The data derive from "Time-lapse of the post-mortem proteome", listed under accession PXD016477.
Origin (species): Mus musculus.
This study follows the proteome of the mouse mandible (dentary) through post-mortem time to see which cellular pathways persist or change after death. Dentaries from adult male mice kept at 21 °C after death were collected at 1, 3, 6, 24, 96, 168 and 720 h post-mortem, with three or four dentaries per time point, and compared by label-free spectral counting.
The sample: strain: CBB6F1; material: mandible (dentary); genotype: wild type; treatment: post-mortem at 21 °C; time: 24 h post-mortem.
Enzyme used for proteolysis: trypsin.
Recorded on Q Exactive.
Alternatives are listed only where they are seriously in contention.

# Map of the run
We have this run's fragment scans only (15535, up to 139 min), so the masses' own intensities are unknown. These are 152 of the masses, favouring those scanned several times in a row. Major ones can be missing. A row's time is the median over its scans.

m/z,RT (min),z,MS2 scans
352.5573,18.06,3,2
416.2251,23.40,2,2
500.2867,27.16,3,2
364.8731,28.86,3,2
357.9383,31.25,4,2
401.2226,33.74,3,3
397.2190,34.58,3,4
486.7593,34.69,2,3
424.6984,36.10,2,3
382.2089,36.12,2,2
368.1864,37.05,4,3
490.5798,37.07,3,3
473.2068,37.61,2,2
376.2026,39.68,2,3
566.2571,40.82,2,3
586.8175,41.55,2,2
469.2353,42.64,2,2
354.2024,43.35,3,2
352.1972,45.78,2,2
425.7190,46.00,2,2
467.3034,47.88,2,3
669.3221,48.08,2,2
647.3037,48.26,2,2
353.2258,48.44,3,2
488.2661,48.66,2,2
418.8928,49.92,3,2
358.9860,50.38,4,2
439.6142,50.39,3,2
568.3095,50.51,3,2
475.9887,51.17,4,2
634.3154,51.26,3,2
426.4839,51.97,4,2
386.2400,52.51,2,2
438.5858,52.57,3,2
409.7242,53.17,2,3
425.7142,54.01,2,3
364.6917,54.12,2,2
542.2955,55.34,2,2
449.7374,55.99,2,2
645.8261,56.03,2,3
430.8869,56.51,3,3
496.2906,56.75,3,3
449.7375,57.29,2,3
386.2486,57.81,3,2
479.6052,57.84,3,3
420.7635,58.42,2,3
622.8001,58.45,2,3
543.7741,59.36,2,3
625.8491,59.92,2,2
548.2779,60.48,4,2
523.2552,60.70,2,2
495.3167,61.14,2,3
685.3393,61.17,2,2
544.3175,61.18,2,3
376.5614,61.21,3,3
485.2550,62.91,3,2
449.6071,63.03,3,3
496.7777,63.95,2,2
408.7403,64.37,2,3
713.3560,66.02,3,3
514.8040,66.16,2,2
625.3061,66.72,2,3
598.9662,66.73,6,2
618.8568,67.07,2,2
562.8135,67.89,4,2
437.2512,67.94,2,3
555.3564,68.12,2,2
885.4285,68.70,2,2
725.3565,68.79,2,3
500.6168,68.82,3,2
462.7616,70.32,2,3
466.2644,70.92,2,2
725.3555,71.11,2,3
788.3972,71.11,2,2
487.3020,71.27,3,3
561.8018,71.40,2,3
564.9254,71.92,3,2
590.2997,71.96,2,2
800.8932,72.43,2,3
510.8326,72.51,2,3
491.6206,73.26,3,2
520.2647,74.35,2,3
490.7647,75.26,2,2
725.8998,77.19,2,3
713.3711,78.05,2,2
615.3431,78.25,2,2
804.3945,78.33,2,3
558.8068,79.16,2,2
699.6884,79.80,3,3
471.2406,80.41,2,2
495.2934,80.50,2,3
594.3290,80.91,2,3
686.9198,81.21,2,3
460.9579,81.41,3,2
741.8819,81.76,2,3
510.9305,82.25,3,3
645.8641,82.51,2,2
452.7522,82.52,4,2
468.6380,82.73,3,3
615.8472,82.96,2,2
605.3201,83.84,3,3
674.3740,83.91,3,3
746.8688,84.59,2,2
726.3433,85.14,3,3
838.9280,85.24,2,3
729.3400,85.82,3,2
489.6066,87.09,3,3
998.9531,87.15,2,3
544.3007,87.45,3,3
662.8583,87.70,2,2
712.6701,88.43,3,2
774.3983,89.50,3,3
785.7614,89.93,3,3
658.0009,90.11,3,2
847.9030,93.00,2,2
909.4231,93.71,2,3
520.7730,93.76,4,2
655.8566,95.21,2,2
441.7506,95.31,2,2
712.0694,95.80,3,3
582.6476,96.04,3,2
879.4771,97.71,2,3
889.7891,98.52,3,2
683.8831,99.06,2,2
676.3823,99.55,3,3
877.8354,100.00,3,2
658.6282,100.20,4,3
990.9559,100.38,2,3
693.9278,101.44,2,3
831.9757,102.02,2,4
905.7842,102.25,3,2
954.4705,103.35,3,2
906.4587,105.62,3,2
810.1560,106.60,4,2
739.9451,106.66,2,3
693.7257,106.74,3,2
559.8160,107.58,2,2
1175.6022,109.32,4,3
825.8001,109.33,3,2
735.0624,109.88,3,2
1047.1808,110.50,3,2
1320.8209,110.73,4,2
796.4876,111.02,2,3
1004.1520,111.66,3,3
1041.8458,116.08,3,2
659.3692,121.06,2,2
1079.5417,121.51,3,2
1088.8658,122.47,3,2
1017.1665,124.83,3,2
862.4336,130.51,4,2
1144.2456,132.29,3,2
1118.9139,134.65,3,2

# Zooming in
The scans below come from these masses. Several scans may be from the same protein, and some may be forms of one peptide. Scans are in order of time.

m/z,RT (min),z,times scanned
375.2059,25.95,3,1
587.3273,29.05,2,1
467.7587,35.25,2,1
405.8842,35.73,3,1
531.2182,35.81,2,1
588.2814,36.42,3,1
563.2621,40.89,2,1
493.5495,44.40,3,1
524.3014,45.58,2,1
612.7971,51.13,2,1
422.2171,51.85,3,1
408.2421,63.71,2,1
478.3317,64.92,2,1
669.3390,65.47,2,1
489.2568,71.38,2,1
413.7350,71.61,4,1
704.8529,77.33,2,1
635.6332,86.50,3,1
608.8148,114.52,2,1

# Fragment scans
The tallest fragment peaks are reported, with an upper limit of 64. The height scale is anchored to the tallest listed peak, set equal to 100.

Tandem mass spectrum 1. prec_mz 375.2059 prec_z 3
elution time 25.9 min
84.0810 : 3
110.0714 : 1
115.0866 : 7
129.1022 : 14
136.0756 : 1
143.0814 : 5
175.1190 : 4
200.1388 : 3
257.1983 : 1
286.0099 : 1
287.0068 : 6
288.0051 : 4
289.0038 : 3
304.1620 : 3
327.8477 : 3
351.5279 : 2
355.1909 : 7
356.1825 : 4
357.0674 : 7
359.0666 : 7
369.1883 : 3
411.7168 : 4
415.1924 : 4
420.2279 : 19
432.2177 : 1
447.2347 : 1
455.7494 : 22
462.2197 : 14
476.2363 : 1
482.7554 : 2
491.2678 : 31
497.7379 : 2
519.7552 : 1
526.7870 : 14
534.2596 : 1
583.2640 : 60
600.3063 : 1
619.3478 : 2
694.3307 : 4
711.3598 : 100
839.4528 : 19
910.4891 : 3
Ions assigned: y1 +R at 175.1190, y4 +YNM at 583.2640, y5 +K at 711.3598, y5²⁺ at 356.1825, y6 +K at 839.4528, y6²⁺ at 420.2279, y7 +A at 910.4891, y7²⁺ at 455.7494, y8²⁺ +A at 491.2678, y8³⁺ at 327.8477, y9²⁺ +A at 526.7870, y9³⁺ at 351.5279, b2 +AA at 143.0814, y5-NH3 at 694.3307, y6-NH3²⁺ at 411.7168, y7-NH3²⁺ at 447.2347, y8-NH3²⁺ at 482.7554, a2 at 115.0866, AK internal at 200.1388, KK internal at 257.1983, imm K-NH3 at 84.0810, imm Y at 136.0756
Proposed peptide: AAAAKKYNMR
Match confidence: near certain, 99%

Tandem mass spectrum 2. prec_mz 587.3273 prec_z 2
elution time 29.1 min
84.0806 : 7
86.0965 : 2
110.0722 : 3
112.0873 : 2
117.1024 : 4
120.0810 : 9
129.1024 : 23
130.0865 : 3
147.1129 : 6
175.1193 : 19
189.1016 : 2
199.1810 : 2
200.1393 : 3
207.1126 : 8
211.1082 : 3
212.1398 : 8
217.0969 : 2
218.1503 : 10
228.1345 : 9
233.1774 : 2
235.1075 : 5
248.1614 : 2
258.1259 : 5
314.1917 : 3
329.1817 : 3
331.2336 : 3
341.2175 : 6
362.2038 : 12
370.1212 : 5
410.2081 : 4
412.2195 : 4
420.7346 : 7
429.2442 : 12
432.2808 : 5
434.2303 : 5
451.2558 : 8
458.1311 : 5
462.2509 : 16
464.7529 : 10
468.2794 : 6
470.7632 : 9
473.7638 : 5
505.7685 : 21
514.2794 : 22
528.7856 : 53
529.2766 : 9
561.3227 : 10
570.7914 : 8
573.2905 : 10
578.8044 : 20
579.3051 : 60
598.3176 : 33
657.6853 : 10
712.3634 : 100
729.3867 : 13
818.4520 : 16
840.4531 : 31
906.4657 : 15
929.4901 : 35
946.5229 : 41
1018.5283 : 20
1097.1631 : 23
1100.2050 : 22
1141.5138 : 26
Ions assigned: y1 +K at 147.1129, y2 +A at 218.1503, y3 +I at 331.2336, y4 +T at 432.2808, y5 +E at 561.3227, y7 +EK at 818.4520, y8 +Q at 946.5229, y8²⁺ at 473.7638, b2 +VQ at 228.1345, b9²⁺ at 514.2794, y1-H2O at 129.1024, y1-NH3 at 130.0865, y8-NH3 at 929.4901, y8-H2O²⁺ at 464.7529, y9-H2O²⁺ at 528.7856, y9-NH3²⁺ at 529.2766, b2-NH3 at 211.1082, b9-NH3²⁺ at 505.7685, a2 at 200.1393, imm K-NH3 at 84.0806, imm L/I at 86.0965
Proposed peptide: VQQEKETIAK
Match confidence: near certain, 99%

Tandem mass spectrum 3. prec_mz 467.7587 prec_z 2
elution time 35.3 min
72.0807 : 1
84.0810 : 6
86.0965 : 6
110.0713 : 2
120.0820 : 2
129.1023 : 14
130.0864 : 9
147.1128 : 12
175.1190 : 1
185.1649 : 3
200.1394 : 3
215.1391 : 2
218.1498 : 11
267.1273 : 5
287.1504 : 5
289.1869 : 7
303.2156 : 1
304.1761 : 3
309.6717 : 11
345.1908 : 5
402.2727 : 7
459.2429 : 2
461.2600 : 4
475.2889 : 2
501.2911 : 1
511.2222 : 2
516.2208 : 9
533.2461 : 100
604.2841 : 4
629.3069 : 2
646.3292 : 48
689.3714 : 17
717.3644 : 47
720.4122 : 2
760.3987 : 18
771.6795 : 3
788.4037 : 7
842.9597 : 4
Ions assigned: y1 +K at 147.1128, y2 +A at 218.1498, y3 +A at 289.1869, y4 +I at 402.2727, b2 +FR at 304.1761, b4 +ND at 533.2461, b4²⁺ at 267.1273, b5 +I at 646.3292, b6 +A at 717.3644, b7 +A at 788.4037, y1-H2O at 129.1023, y1-NH3 at 130.0864, y2-H2O at 200.1394, b2-NH3 at 287.1504, b4-NH3 at 516.2208, b5-NH3 at 629.3069, a6 at 689.3714, prec-NH3²⁺ at 459.2429, imm K-NH3 at 84.0810, imm L/I at 86.0965, imm F at 120.0820
Proposed peptide: FRNDIAAK
Match confidence: near certain, 99%

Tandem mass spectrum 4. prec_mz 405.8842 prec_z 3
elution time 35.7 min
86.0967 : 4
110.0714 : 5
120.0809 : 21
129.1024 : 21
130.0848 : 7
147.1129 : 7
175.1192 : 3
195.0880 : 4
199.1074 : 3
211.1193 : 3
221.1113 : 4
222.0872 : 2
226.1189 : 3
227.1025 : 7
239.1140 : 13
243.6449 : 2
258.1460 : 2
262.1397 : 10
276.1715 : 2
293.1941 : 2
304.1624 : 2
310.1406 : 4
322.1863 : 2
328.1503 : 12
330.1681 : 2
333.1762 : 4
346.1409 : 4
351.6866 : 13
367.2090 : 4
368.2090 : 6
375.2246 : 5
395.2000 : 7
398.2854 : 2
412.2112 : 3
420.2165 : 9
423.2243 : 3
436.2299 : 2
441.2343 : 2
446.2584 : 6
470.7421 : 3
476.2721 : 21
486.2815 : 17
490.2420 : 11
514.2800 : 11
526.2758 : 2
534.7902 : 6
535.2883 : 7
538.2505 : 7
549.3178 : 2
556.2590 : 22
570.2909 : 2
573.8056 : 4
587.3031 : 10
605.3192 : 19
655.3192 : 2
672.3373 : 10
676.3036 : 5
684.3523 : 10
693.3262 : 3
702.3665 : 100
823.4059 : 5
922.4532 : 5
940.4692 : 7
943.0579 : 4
Ions assigned: y1 +K at 147.1129, y2 +D at 262.1397, y3 +L at 375.2246, y4 +T at 476.2721, y5 +E at 605.3192, y6 +P at 702.3665, y6²⁺ at 351.6866, y7²⁺ +H at 420.2165, y8 +T at 940.4692, y8²⁺ at 470.7421, y9²⁺ +K at 534.7902, b2 +FK at 276.1715, b4 +TH at 514.2800, y1-H2O at 129.1024, y1-NH3 at 130.0848, y5-H2O at 587.3031, y6-H2O at 684.3523, y8-H2O at 922.4532, y9-NH3²⁺ at 526.2758, b7-H2O at 823.4059, b7-H2O²⁺ at 412.2112, a4 at 486.2815, PE-CO internal at 199.1074, TH-CO internal at 211.1193, PE internal at 227.1025, TH internal at 239.1140, PET-H2O internal at 310.1406, PET internal at 328.1503, TLD internal at 330.1681, KTH internal at 367.2090, PETL internal at 441.2343, PETLD internal at 556.2590, imm L/I at 86.0967, imm H at 110.0714, imm F at 120.0809, y9²⁺ 13C at 535.2883
Proposed peptide: FKTHPETLDK
Match confidence: near certain, 99%

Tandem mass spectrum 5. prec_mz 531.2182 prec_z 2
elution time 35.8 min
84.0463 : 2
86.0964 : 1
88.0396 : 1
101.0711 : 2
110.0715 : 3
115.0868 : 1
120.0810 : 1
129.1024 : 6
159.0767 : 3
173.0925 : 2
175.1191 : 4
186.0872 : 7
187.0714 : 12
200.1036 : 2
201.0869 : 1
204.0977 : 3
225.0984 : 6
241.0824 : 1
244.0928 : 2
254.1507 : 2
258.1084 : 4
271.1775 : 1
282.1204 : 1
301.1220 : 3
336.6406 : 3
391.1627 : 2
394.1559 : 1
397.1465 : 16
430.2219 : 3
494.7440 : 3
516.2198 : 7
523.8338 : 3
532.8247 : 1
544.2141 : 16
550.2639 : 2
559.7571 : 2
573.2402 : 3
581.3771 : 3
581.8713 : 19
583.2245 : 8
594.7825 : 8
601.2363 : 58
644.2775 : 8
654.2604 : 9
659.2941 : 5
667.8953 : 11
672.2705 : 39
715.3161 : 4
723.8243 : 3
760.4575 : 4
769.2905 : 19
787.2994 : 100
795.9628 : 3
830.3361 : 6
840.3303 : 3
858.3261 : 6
Ions assigned: y2 +QG at 204.0977, b2 +HS at 225.0984, b3 +G at 282.1204, b4 +D at 397.1465, b5 +F at 544.2141, b6 +G at 601.2363, b6²⁺ at 301.1220, b7 +A at 672.2705, b7²⁺ at 336.6406, b8 +D at 787.2994, b8²⁺ at 394.1559, y2-H2O at 186.0872, y2-NH3 at 187.0714, y3-NH3 at 258.1084, b6-H2O at 583.2245, b7-H2O at 654.2604, b8-H2O at 769.2905, b9-H2O at 840.3303, a5 at 516.2198, a6 at 573.2402, a7 at 644.2775, AQ internal at 200.1036, GAD internal at 244.0928, DFGA internal at 391.1627, imm D at 88.0396, imm Q at 101.0711, imm H at 110.0715, imm F at 120.0810
Proposed peptide: HSGDFGADAQG
Match confidence: near certain, 99%

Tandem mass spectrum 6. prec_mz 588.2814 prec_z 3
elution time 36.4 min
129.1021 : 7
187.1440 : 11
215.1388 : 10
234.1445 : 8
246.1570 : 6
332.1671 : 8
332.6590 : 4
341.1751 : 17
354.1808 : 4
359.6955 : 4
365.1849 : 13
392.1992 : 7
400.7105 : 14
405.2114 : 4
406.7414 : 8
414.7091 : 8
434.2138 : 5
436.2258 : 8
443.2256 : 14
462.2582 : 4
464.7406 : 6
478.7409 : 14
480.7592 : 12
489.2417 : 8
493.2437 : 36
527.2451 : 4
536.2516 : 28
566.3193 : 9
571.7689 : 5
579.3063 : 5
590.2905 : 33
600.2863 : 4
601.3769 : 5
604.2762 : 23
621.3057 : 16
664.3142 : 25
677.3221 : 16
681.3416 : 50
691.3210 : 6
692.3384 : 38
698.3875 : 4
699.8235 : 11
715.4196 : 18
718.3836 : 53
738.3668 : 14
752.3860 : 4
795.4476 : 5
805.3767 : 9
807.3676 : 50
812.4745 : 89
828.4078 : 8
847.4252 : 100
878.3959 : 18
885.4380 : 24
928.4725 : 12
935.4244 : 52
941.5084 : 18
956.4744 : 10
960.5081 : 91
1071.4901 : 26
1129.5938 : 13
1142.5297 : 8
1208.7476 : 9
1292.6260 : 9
Ions assigned: y2 +SK at 234.1445, y3 +M at 365.1849, y4 +A at 436.2258, y5 +G at 493.2437, y6 +Q at 621.3057, y7 +A at 692.3384, y8 +D at 807.3676, y9 +A at 878.3959, y10 +G at 935.4244, b5 at 566.3193, b6 +D at 681.3416, b6²⁺ at 341.1751, b7 +F at 828.4078, b7²⁺ at 414.7091, b8 +G at 885.4380, b8²⁺ at 443.2256, b9 +A at 956.4744, b9²⁺ at 478.7409, b10 +D at 1071.4901, b10²⁺ at 536.2516, b11 +A at 1142.5297, b11²⁺ at 571.7689, b13²⁺ +QG at 664.3142, b14²⁺ +A at 699.8235, y1-H2O at 129.1021, y6-NH3 at 604.2762, b6-H2O²⁺ at 332.1671, b6-NH3²⁺ at 332.6590, b8-H2O²⁺ at 434.2138, b10-H2O²⁺ at 527.2451, b14-NH3²⁺ at 691.3210, a9 at 928.4725
Proposed peptide: KRHSGDFGADAQGAMSK
Match confidence: near certain, 99%
Probably co-isolated: NKQTYSTEPNNLKAR (3+, m/z 588.64): y2 at 246.1570, y5 at 601.3769, y6 at 715.4196, y7 at 812.4745, y10 at 1129.5938

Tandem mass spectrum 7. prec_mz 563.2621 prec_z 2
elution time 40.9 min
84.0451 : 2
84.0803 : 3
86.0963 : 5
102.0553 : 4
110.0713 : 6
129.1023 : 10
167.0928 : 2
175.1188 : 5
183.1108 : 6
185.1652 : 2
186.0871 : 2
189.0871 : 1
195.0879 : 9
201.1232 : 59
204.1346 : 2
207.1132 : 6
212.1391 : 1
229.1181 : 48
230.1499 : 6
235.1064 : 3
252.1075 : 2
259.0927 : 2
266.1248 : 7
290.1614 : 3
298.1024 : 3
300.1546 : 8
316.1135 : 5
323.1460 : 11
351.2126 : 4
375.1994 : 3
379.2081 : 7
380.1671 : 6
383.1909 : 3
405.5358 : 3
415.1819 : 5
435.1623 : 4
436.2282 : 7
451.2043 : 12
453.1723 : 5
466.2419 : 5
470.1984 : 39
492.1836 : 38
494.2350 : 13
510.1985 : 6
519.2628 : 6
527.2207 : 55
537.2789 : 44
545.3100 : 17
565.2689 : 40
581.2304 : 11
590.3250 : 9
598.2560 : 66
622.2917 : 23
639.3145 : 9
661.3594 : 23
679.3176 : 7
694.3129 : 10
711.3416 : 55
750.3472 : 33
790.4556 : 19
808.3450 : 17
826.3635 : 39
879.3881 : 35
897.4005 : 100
Ions assigned: y4 at 470.1984, y5 +G at 527.2207, y6 +A at 598.2560, y7 +L at 711.3416, y8 +D at 826.3635, y9 +A at 897.4005, b2 +VE at 229.1181, b3 +A at 300.1546, b4 +D at 415.1819, y2-NH3 at 259.0927, y3-NH3 at 316.1135, y4-NH3 at 453.1723, y5-NH3 at 510.1985, y6-NH3 at 581.2304, y7-NH3 at 694.3129, y9-H2O at 879.3881, a2 at 201.1232, GH-CO internal at 167.0928, GQ internal at 186.0871, GH internal at 195.0879, GHG internal at 252.1075, AGH internal at 266.1248, HGQ internal at 323.1460, LAGH internal at 379.2081, GHGQ internal at 380.1671, imm E-H2O at 84.0451, imm L/I at 86.0963, imm E at 102.0553, imm H at 110.0713
Proposed peptide: VEADLAGHGQE
Match confidence: likely, 80%
Could also be: VEADIAGHGQE - long shot, 20%

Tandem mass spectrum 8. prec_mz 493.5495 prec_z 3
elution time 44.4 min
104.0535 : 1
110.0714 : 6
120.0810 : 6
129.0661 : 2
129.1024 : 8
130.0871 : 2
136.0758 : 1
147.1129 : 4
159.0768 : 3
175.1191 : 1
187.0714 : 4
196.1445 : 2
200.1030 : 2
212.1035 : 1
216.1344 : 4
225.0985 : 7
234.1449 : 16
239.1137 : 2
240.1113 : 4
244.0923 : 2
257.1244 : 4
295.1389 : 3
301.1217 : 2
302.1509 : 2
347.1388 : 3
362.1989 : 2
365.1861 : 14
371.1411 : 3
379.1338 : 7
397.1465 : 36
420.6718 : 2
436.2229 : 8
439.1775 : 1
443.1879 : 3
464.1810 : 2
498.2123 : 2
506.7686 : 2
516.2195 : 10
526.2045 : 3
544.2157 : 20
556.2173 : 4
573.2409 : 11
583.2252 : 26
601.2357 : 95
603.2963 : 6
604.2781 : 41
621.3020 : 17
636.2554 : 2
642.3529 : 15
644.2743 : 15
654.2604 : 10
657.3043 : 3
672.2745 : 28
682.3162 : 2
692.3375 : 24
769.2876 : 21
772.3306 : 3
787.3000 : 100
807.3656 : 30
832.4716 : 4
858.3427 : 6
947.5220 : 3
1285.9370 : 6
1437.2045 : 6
Relative to scan 6, this peptide measures about 284.20 Da lighter. Recurring here: scan 6's y2, y3, y4, y6, y7 and y8. Shifted by that mass, divided by the ion's charge: scan 6's b6 to 397.1465 (b4 here), b7 to 544.2157 (b5 here), b8 to 601.2357 (b6 here), b8²⁺ to 301.1217 (b6²⁺ here), b9 to 672.2745 (b7 here).
Ions assigned: y1 +K at 147.1129, y2 +S at 234.1449, y3 +M at 365.1861, y4 +A at 436.2229, y6 +QG at 621.3020, y7 +A at 692.3375, y8 +D at 807.3656, b2 +HS at 225.0985, b4 +GD at 397.1465, b5 +F at 544.2157, b6 +G at 601.2357, b6²⁺ at 301.1217, b7 +A at 672.2745, b8 +D at 787.3000, b9 +A at 858.3427, y1-H2O at 129.1024, y1-NH3 at 130.0871, y2-H2O at 216.1344, y6-H2O at 603.2963, y6-NH3 at 604.2781, y6-H2O²⁺ at 302.1509, b4-H2O at 379.1338, b5-H2O at 526.2045, b6-H2O at 583.2252, b7-H2O at 654.2604, b8-H2O at 769.2876, b9-H2O²⁺ at 420.6718, a5 at 516.2195, a6 at 573.2409, a7 at 644.2743, GA internal at 129.0661, AD-CO internal at 159.0768, AD internal at 187.0714, AQ internal at 200.1030, GAD internal at 244.0923, AQG internal at 257.1244, GAMS internal at 347.1388, imm M at 104.0535, imm H at 110.0714, imm F at 120.0810
Proposed peptide: HSGDFGADAQGAMSK
Match confidence: near certain, 99%

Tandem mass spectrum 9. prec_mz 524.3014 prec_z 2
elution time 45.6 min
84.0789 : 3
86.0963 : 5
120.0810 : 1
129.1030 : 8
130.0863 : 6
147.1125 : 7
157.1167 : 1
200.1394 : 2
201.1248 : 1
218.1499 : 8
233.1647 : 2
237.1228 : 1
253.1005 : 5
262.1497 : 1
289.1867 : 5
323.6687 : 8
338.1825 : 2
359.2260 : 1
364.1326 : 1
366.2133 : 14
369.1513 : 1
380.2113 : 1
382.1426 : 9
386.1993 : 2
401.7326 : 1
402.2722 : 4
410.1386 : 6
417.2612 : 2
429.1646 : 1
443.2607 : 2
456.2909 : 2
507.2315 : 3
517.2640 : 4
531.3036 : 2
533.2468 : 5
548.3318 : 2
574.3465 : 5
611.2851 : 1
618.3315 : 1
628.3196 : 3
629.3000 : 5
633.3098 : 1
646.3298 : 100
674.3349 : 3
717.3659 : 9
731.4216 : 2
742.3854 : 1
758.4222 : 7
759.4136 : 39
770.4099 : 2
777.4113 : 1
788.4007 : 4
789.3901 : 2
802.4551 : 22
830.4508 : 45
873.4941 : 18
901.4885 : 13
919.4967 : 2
Compared with scan 3, this peptide measures about 113.09 Da heavier. Recurring here: that scan's y1, y2, y3 and y4. Moved by the same mass, divided by the ion's charge: that scan's b2 to 417.2612 (b3 here), b4 to 646.3298 (b5 here), b4²⁺ to 323.6687 (b5²⁺ here), b5 to 759.4136 (b6 here), b6 to 830.4508 (b7 here).
Ions assigned: y1 +K at 147.1125, y2 +A at 218.1499, y3 +A at 289.1867, y4 +I at 402.2722, b3 +LFR at 417.2612, b4 +N at 531.3036, b5 +D at 646.3298, b5²⁺ at 323.6687, b6 +I at 759.4136, b6²⁺ at 380.2113, b7 +A at 830.4508, b8 +A at 901.4885, y1-H2O at 129.1030, y1-NH3 at 130.0863, y2-H2O at 200.1394, y2-NH3 at 201.1248, y7-NH3 at 770.4099, b5-H2O at 628.3196, b5-NH3 at 629.3000, b6-NH3 at 742.3854, a2 at 233.1647, a5 at 618.3315, a6 at 731.4216, a7 at 802.4551, a8 at 873.4941, FRND internal at 533.2468, imm L/I at 86.0963, imm F at 120.0810
Proposed peptide: LFRNDIAAK
Match confidence: near certain, 99%

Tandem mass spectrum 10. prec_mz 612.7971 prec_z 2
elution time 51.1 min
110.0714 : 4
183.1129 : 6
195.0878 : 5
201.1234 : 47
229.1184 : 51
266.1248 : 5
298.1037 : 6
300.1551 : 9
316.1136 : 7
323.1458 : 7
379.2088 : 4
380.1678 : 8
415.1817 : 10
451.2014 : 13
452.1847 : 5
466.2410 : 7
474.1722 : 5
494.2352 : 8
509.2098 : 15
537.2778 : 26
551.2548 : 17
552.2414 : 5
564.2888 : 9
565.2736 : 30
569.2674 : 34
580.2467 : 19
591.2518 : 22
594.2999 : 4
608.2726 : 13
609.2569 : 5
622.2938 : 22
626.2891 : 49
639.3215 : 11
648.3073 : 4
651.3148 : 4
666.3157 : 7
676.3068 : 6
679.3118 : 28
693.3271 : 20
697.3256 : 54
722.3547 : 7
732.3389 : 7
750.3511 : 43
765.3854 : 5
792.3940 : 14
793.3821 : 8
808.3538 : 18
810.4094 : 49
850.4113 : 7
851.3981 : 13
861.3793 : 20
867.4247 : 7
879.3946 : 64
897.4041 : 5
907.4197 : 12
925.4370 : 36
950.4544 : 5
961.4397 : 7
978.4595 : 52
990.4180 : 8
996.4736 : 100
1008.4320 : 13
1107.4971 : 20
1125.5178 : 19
Ions assigned: y5 at 569.2674, y6 +G at 626.2891, y7 +A at 697.3256, y8 +L at 810.4094, y9 +D at 925.4370, y10 +A at 996.4736, y11 +E at 1125.5178, b2 +VE at 229.1184, b3 +A at 300.1551, b4 +D at 415.1817, b8 at 793.3821, b9 +G at 850.4113, b10 +Q at 978.4595, b11 +E at 1107.4971, y5-H2O at 551.2548, y5-NH3 at 552.2414, y6-H2O at 608.2726, y6-NH3 at 609.2569, y7-H2O at 679.3118, y8-H2O at 792.3940, y9-H2O at 907.4197, b10-NH3 at 961.4397, a2 at 201.1234, a8 at 765.3854, GH internal at 195.0878, AGH internal at 266.1248, EAD-H2O internal at 298.1037, EAD internal at 316.1136, HGQ internal at 323.1458, LAGH internal at 379.2088, GHGQ internal at 380.1678, imm H at 110.0714
Proposed peptide: VEADLAGHGQEV
Match confidence: likely, 80%
Could also be: VEADIAGHGQEV - long shot, 20%

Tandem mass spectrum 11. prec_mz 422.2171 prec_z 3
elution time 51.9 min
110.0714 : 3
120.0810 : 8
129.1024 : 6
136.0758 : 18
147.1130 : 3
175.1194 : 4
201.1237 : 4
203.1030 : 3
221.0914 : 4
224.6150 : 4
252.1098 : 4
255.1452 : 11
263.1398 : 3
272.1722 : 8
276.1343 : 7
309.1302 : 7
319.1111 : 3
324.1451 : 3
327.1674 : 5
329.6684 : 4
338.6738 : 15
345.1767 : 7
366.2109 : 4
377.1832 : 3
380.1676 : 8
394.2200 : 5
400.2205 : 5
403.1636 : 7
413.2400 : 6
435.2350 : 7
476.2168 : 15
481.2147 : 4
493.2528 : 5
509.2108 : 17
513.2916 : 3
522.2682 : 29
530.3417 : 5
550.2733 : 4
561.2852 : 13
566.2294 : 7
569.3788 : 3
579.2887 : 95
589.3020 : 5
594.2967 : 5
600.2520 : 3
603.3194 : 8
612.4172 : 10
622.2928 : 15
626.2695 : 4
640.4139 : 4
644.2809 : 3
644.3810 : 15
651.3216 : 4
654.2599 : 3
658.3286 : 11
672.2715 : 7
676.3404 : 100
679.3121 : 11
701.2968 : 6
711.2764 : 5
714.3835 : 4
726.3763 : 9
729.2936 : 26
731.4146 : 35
Ions assigned: y1 +R at 175.1194, y2 +P at 272.1722, y3 +Y at 435.2350, y4 +S at 522.2682, y5 +G at 579.2887, y6 +P at 676.3404, y6²⁺ at 338.6738, b3 +TKD at 345.1767, b4 +M at 476.2168, b5 +L at 589.3020, y2-NH3 at 255.1452, y6-H2O at 658.3286, y6-H2O²⁺ at 329.6684, b3-H2O at 327.1674, imm Y at 136.0758
Proposed peptide: TKDMLPGSYPR
Match confidence: near certain, 99%

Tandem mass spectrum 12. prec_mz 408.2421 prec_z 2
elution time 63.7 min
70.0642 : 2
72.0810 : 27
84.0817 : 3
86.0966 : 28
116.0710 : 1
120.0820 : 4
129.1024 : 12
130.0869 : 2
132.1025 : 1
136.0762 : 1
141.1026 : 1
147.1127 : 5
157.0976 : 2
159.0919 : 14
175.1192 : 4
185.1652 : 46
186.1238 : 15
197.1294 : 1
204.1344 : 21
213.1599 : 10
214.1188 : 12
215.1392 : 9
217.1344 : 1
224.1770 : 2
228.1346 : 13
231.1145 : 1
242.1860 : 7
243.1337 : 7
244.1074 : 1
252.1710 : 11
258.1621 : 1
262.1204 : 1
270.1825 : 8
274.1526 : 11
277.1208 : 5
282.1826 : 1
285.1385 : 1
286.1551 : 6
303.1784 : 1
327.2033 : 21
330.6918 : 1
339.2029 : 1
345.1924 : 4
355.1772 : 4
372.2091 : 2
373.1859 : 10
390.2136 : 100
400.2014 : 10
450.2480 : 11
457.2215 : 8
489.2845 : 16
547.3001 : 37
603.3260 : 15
Ions assigned: y1 +K at 147.1127, y2 +G at 204.1344, y3 +W at 390.2136, y4 +V at 489.2845, y5 +N at 603.3260, b2 +VL at 213.1599, b3 +N at 327.2033, y1-H2O at 129.1024, y1-NH3 at 130.0869, y2-H2O at 186.1238, y3-NH3 at 373.1859, a2 at 185.1652, NV internal at 214.1188, LN internal at 228.1346, WG internal at 244.1074, VW-CO internal at 258.1621, VW internal at 286.1551, NVW internal at 400.2014, NVWG internal at 457.2215, imm V at 72.0810, imm K-NH3 at 84.0817, imm L/I at 86.0966, imm W at 159.0919
Proposed peptide: VLNVWGK
Match confidence: near certain, 98%

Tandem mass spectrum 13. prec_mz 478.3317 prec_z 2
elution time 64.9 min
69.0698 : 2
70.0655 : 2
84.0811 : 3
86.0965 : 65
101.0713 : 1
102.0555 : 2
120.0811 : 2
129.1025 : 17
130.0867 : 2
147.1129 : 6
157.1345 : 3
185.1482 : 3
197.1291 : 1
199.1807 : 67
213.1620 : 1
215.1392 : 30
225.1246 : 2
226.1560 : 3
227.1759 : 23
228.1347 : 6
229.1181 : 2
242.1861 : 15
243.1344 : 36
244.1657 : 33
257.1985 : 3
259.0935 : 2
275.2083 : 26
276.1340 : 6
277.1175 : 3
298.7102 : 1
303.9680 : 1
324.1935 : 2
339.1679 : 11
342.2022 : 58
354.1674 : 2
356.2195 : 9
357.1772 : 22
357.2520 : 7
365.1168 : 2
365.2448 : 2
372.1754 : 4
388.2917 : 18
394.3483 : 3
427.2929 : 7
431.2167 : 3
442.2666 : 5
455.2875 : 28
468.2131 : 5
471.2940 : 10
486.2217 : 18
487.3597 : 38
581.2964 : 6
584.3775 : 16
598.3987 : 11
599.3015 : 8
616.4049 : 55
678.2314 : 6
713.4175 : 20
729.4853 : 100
Ions assigned: y1 +K at 147.1129, y2 +K at 275.2083, y3 +L at 388.2917, y4 +V at 487.3597, y5 +E at 616.4049, y6 +I at 729.4853, y6²⁺ at 365.2448, b2 +II at 227.1759, y1-H2O at 129.1025, y1-NH3 at 130.0867, y2-H2O at 257.1985, y5-H2O at 598.3987, a2 at 199.1807, VL internal at 213.1620, IE-CO internal at 215.1392, IE-H2O internal at 225.1246, EV internal at 229.1181, LK internal at 242.1861, IE internal at 243.1344, IEV-H2O internal at 324.1935, IEV internal at 342.2022, IIE internal at 356.2195, IIEV internal at 455.2875, imm K-NH3 at 84.0811, imm L/I at 86.0965, imm E at 102.0555
Proposed peptide: IIIEVLKK
Match confidence: near certain, 99%

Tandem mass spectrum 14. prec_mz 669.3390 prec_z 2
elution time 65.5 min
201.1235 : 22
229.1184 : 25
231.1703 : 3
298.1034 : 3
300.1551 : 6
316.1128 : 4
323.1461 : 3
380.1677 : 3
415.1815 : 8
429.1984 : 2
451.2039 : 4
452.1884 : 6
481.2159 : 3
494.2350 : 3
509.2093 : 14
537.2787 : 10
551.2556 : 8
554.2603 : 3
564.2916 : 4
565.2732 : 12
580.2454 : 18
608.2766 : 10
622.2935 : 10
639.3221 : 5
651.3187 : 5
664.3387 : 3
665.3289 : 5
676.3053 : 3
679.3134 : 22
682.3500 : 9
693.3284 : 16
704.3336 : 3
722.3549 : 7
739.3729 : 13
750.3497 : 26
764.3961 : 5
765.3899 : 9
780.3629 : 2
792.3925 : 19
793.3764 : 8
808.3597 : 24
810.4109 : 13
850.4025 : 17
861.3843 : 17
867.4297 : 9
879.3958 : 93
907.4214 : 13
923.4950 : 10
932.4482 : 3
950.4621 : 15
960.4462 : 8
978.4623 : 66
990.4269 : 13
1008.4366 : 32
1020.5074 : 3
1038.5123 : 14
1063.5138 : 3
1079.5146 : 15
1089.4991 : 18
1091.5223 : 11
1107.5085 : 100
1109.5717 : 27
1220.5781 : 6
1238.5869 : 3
Ions assigned: y2 +VL at 231.1703, y6 at 682.3500, y7 +G at 739.3729, y8 +A at 810.4109, y9 +L at 923.4950, y10 +D at 1038.5123, y12 +EA at 1238.5869, b2 +VE at 229.1184, b3 +A at 300.1551, b4 +D at 415.1815, b8 at 793.3764, b9 +G at 850.4025, b10 +Q at 978.4623, b11 +E at 1107.5085, b11²⁺ at 554.2603, y6-H2O at 664.3387, y6-NH3 at 665.3289, y7-NH3 at 722.3549, y8-H2O at 792.3925, y10-H2O at 1020.5074, y12-H2O at 1220.5781, b10-H2O at 960.4462, b10-NH3²⁺ at 481.2159, b11-H2O at 1089.4991, a2 at 201.1235, a8 at 765.3899, a10 at 950.4621, a11 at 1079.5146, EAD-H2O internal at 298.1034, EAD internal at 316.1128, HGQ internal at 323.1461, GHGQ internal at 380.1677, EADL internal at 429.1984, HGQE internal at 452.1884
Proposed peptide: VEADLAGHGQEVL
Match confidence: likely, 80%
Could also be: VEADIAGHGQEVL - long shot, 20%

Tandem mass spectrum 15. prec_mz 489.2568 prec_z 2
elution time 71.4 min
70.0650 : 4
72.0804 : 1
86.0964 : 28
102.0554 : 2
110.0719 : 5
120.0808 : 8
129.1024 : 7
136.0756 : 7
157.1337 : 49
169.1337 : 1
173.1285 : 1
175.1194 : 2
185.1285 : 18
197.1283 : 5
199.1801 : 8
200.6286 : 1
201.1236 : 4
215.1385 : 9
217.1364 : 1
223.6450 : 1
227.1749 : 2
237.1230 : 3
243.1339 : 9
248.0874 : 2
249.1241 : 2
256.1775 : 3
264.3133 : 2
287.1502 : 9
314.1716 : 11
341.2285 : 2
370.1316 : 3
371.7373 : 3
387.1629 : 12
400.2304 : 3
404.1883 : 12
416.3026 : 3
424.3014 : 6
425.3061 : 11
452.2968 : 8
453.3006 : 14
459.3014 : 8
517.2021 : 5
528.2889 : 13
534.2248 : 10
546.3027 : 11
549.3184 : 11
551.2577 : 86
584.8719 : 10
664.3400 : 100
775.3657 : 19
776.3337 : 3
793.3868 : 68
Ions assigned: y2 +ND at 248.0874, y3 +R at 404.1883, y4 +F at 551.2577, y5 +L at 664.3400, y6 +E at 793.3868, b2 +AL at 185.1285, b3 +E at 314.1716, y3-NH3 at 387.1629, y4-NH3 at 534.2248, y6-H2O at 775.3657, a2 at 157.1337, LE-CO internal at 215.1385, LE internal at 243.1339, ELFR internal at 546.3027, imm L/I at 86.0964, imm E at 102.0554, imm F at 120.0808
Proposed peptide: ALELFRND
Match confidence: near certain, 99%

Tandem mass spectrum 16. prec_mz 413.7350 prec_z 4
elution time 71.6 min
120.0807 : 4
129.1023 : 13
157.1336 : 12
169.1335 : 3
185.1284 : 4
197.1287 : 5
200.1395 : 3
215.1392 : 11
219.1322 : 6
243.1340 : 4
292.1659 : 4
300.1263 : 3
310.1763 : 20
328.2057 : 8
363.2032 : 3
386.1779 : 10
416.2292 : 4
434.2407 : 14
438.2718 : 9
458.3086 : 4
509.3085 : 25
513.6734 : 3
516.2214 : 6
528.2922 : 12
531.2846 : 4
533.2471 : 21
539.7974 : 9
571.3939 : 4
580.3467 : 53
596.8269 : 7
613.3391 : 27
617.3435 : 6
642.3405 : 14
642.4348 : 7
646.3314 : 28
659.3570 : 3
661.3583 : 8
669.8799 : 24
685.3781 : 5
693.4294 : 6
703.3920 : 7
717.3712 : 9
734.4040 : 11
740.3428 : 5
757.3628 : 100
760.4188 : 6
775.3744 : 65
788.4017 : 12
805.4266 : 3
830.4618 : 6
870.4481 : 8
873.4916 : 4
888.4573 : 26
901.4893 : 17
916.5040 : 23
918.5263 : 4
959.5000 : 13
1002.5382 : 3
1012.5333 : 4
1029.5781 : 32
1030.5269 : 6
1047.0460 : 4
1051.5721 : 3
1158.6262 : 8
Ions assigned: y2 +YK at 310.1763, y3 +K at 438.2718, y4 +A at 509.3085, y5 +A at 580.3467, y6 +I at 693.4294, y10²⁺ at 613.3391, y11²⁺ +L at 669.8799, y12²⁺ +E at 734.4040, b2 +AL at 185.1284, b8 at 959.5000, y1-H2O at 129.1023, y2-H2O at 292.1659, a2 at 157.1336, AKY internal at 363.2032, RND internal at 386.1779, AAKY internal at 434.2407, FRND internal at 533.2471, imm F at 120.0807
Proposed peptide: ALELFRNDIAAKYK
Match confidence: near certain, 99%

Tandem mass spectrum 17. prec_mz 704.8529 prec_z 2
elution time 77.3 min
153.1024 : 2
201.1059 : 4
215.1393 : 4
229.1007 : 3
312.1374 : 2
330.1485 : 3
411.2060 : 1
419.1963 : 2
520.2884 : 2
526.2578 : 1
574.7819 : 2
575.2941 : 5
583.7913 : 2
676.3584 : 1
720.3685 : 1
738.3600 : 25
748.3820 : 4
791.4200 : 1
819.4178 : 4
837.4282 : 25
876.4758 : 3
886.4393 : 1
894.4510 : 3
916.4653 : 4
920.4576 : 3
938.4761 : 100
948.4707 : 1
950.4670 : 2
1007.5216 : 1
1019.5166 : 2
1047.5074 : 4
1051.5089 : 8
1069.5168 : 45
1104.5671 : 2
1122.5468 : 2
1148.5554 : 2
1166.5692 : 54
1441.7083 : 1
Ions assigned: y4 at 419.1963, y5 +R at 575.2941, y6 +Y at 738.3600, y7 +V at 837.4282, y8 +T at 938.4761, y9 +M at 1069.5168, y10 +P at 1166.5692, y10²⁺ at 583.7913, y7-H2O at 819.4178, y8-H2O at 920.4576, y9-H2O at 1051.5089, y9-H2O²⁺ at 526.2578, y10-H2O at 1148.5554, y10-H2O²⁺ at 574.7819, a2 at 215.1393, PM-CO internal at 201.1059, PM internal at 229.1007, PMT-H2O internal at 312.1374, PMT internal at 330.1485, TVYR internal at 520.2884, PMTVYR internal at 748.3820
Proposed peptide: EIPMTVYRPAMT
Match confidence: near certain, 99%

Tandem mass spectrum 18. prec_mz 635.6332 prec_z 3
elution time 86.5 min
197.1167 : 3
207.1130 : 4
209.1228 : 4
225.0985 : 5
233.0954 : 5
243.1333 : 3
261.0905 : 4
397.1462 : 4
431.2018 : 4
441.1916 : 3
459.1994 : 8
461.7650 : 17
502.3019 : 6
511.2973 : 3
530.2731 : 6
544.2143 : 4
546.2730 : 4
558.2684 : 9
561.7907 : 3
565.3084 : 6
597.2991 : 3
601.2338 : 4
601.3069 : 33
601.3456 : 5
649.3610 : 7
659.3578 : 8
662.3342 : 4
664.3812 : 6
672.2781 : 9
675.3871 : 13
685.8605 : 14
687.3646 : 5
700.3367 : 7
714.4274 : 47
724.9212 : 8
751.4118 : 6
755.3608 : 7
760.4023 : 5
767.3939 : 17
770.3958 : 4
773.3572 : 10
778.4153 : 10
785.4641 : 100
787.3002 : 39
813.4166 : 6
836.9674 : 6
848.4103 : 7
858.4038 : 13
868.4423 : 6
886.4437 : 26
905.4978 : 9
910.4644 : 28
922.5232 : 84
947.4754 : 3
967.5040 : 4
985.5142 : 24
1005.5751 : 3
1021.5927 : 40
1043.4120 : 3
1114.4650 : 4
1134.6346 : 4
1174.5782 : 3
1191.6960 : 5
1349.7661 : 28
Against scan 8, this peptide measures about 426.25 Da heavier. Recurring here: that scan's b2, b4, b5, b6, b7 and b8.
Ions assigned: b2 +HS at 225.0985, b4 +GD at 397.1462, b5 +F at 544.2143, b6 +G at 601.2338, b7 +A at 672.2781, b8 +D at 787.3002, b11 +AQG at 1043.4120, b12 +A at 1114.4650, y2-H2O at 243.1333
Proposed peptide: HSGDFGADAQGAMSKALEL
Match confidence: toss-up, 60%
Could also be: anything else - toss-up, 40%

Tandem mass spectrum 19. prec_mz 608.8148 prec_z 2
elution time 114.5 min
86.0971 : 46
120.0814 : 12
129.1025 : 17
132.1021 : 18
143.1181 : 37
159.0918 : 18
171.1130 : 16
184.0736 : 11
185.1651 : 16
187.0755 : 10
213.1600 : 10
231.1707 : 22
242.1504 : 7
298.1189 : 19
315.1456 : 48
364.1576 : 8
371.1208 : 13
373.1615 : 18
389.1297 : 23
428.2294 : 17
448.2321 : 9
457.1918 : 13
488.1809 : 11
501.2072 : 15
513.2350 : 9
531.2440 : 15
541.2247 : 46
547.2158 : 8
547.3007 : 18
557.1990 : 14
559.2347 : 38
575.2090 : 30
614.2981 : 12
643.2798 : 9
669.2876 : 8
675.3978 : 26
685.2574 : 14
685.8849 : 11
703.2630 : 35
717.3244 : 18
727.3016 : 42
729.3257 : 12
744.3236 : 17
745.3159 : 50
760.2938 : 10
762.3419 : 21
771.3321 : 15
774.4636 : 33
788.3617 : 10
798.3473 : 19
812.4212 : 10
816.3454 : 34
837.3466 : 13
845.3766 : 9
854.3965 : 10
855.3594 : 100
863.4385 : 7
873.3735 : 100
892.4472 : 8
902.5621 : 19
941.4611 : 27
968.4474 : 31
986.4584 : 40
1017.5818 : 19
Ions assigned: y1 +L at 132.1021, y2 +V at 231.1707, b2 +GL at 171.1130, b6 at 559.2347, b7 +W at 745.3159, b8 +Q at 873.3735, b9 +L at 986.4584, y2-H2O at 213.1600, b6-H2O at 541.2247, b7-H2O at 727.3016, b8-H2O at 855.3594, b9-H2O at 968.4474, a2 at 143.1181, a6 at 531.2440, a7 at 717.3244, a8 at 845.3766, QL internal at 242.1504, WQ internal at 315.1456, SDGE internal at 389.1297, WQL internal at 428.2294, DGEW internal at 488.1809, GEWQ internal at 501.2072, imm L/I at 86.0971, imm W at 159.0918
Proposed peptide: GLSDGEWQLVL
Match confidence: near certain, 99%

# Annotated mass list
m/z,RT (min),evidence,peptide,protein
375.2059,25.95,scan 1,AAAAKKYNMR,Ndufb8
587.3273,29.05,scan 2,VQQEKETIAK,Atp5pb
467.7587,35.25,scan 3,FRNDIAAK,Mb
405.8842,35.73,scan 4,FKTHPETLDK,Mb
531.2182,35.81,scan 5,HSGDFGADAQG,Mb
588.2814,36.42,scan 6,KRHSGDFGADAQGAMSK,Mb
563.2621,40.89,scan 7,VEADLAGHGQE (I or L uncertain),Mb
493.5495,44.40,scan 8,HSGDFGADAQGAMSK,Mb
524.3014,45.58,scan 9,LFRNDIAAK,Mb
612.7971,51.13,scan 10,VEADLAGHGQEV (I or L uncertain),Mb
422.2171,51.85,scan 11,TKDMLPGSYPR,Ndufb8
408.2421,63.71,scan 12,VLNVWGK,Mb
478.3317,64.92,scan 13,IIIEVLKK,Mb
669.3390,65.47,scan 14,VEADLAGHGQEVL (I or L uncertain),Mb
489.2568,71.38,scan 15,ALELFRND,Mb
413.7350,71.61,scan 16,ALELFRNDIAAKYK,Mb
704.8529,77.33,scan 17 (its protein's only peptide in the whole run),EIPMTVYRPAMT,Postn (or a close relative) (rests on one peptide)
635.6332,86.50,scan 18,HSGDFGADAQGAMSKALEL (uncertain),"Mb, if the peptide is right"
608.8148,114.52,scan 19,GLSDGEWQLVL,Mb

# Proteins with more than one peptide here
- Scans 1 and 11: 2 peptides of NADH dehydrogenase [ubiquinone] 1 beta subcomplex subunit 8, mitochondrial (Ndufb8, Q9D6J5). These scans cover residues 33-43 and 49-58 of its 186 residues.
- Scans 3, 4, 5, 6, 7, 8, 9, 10, 12, 13, 14, 15, 16 and 19: 14 peptides of Myoglobin (Mb, P04247). These scans cover residues 2-30, 34-43 and 111-148 of its 154 residues. Scan 18 may belong here too.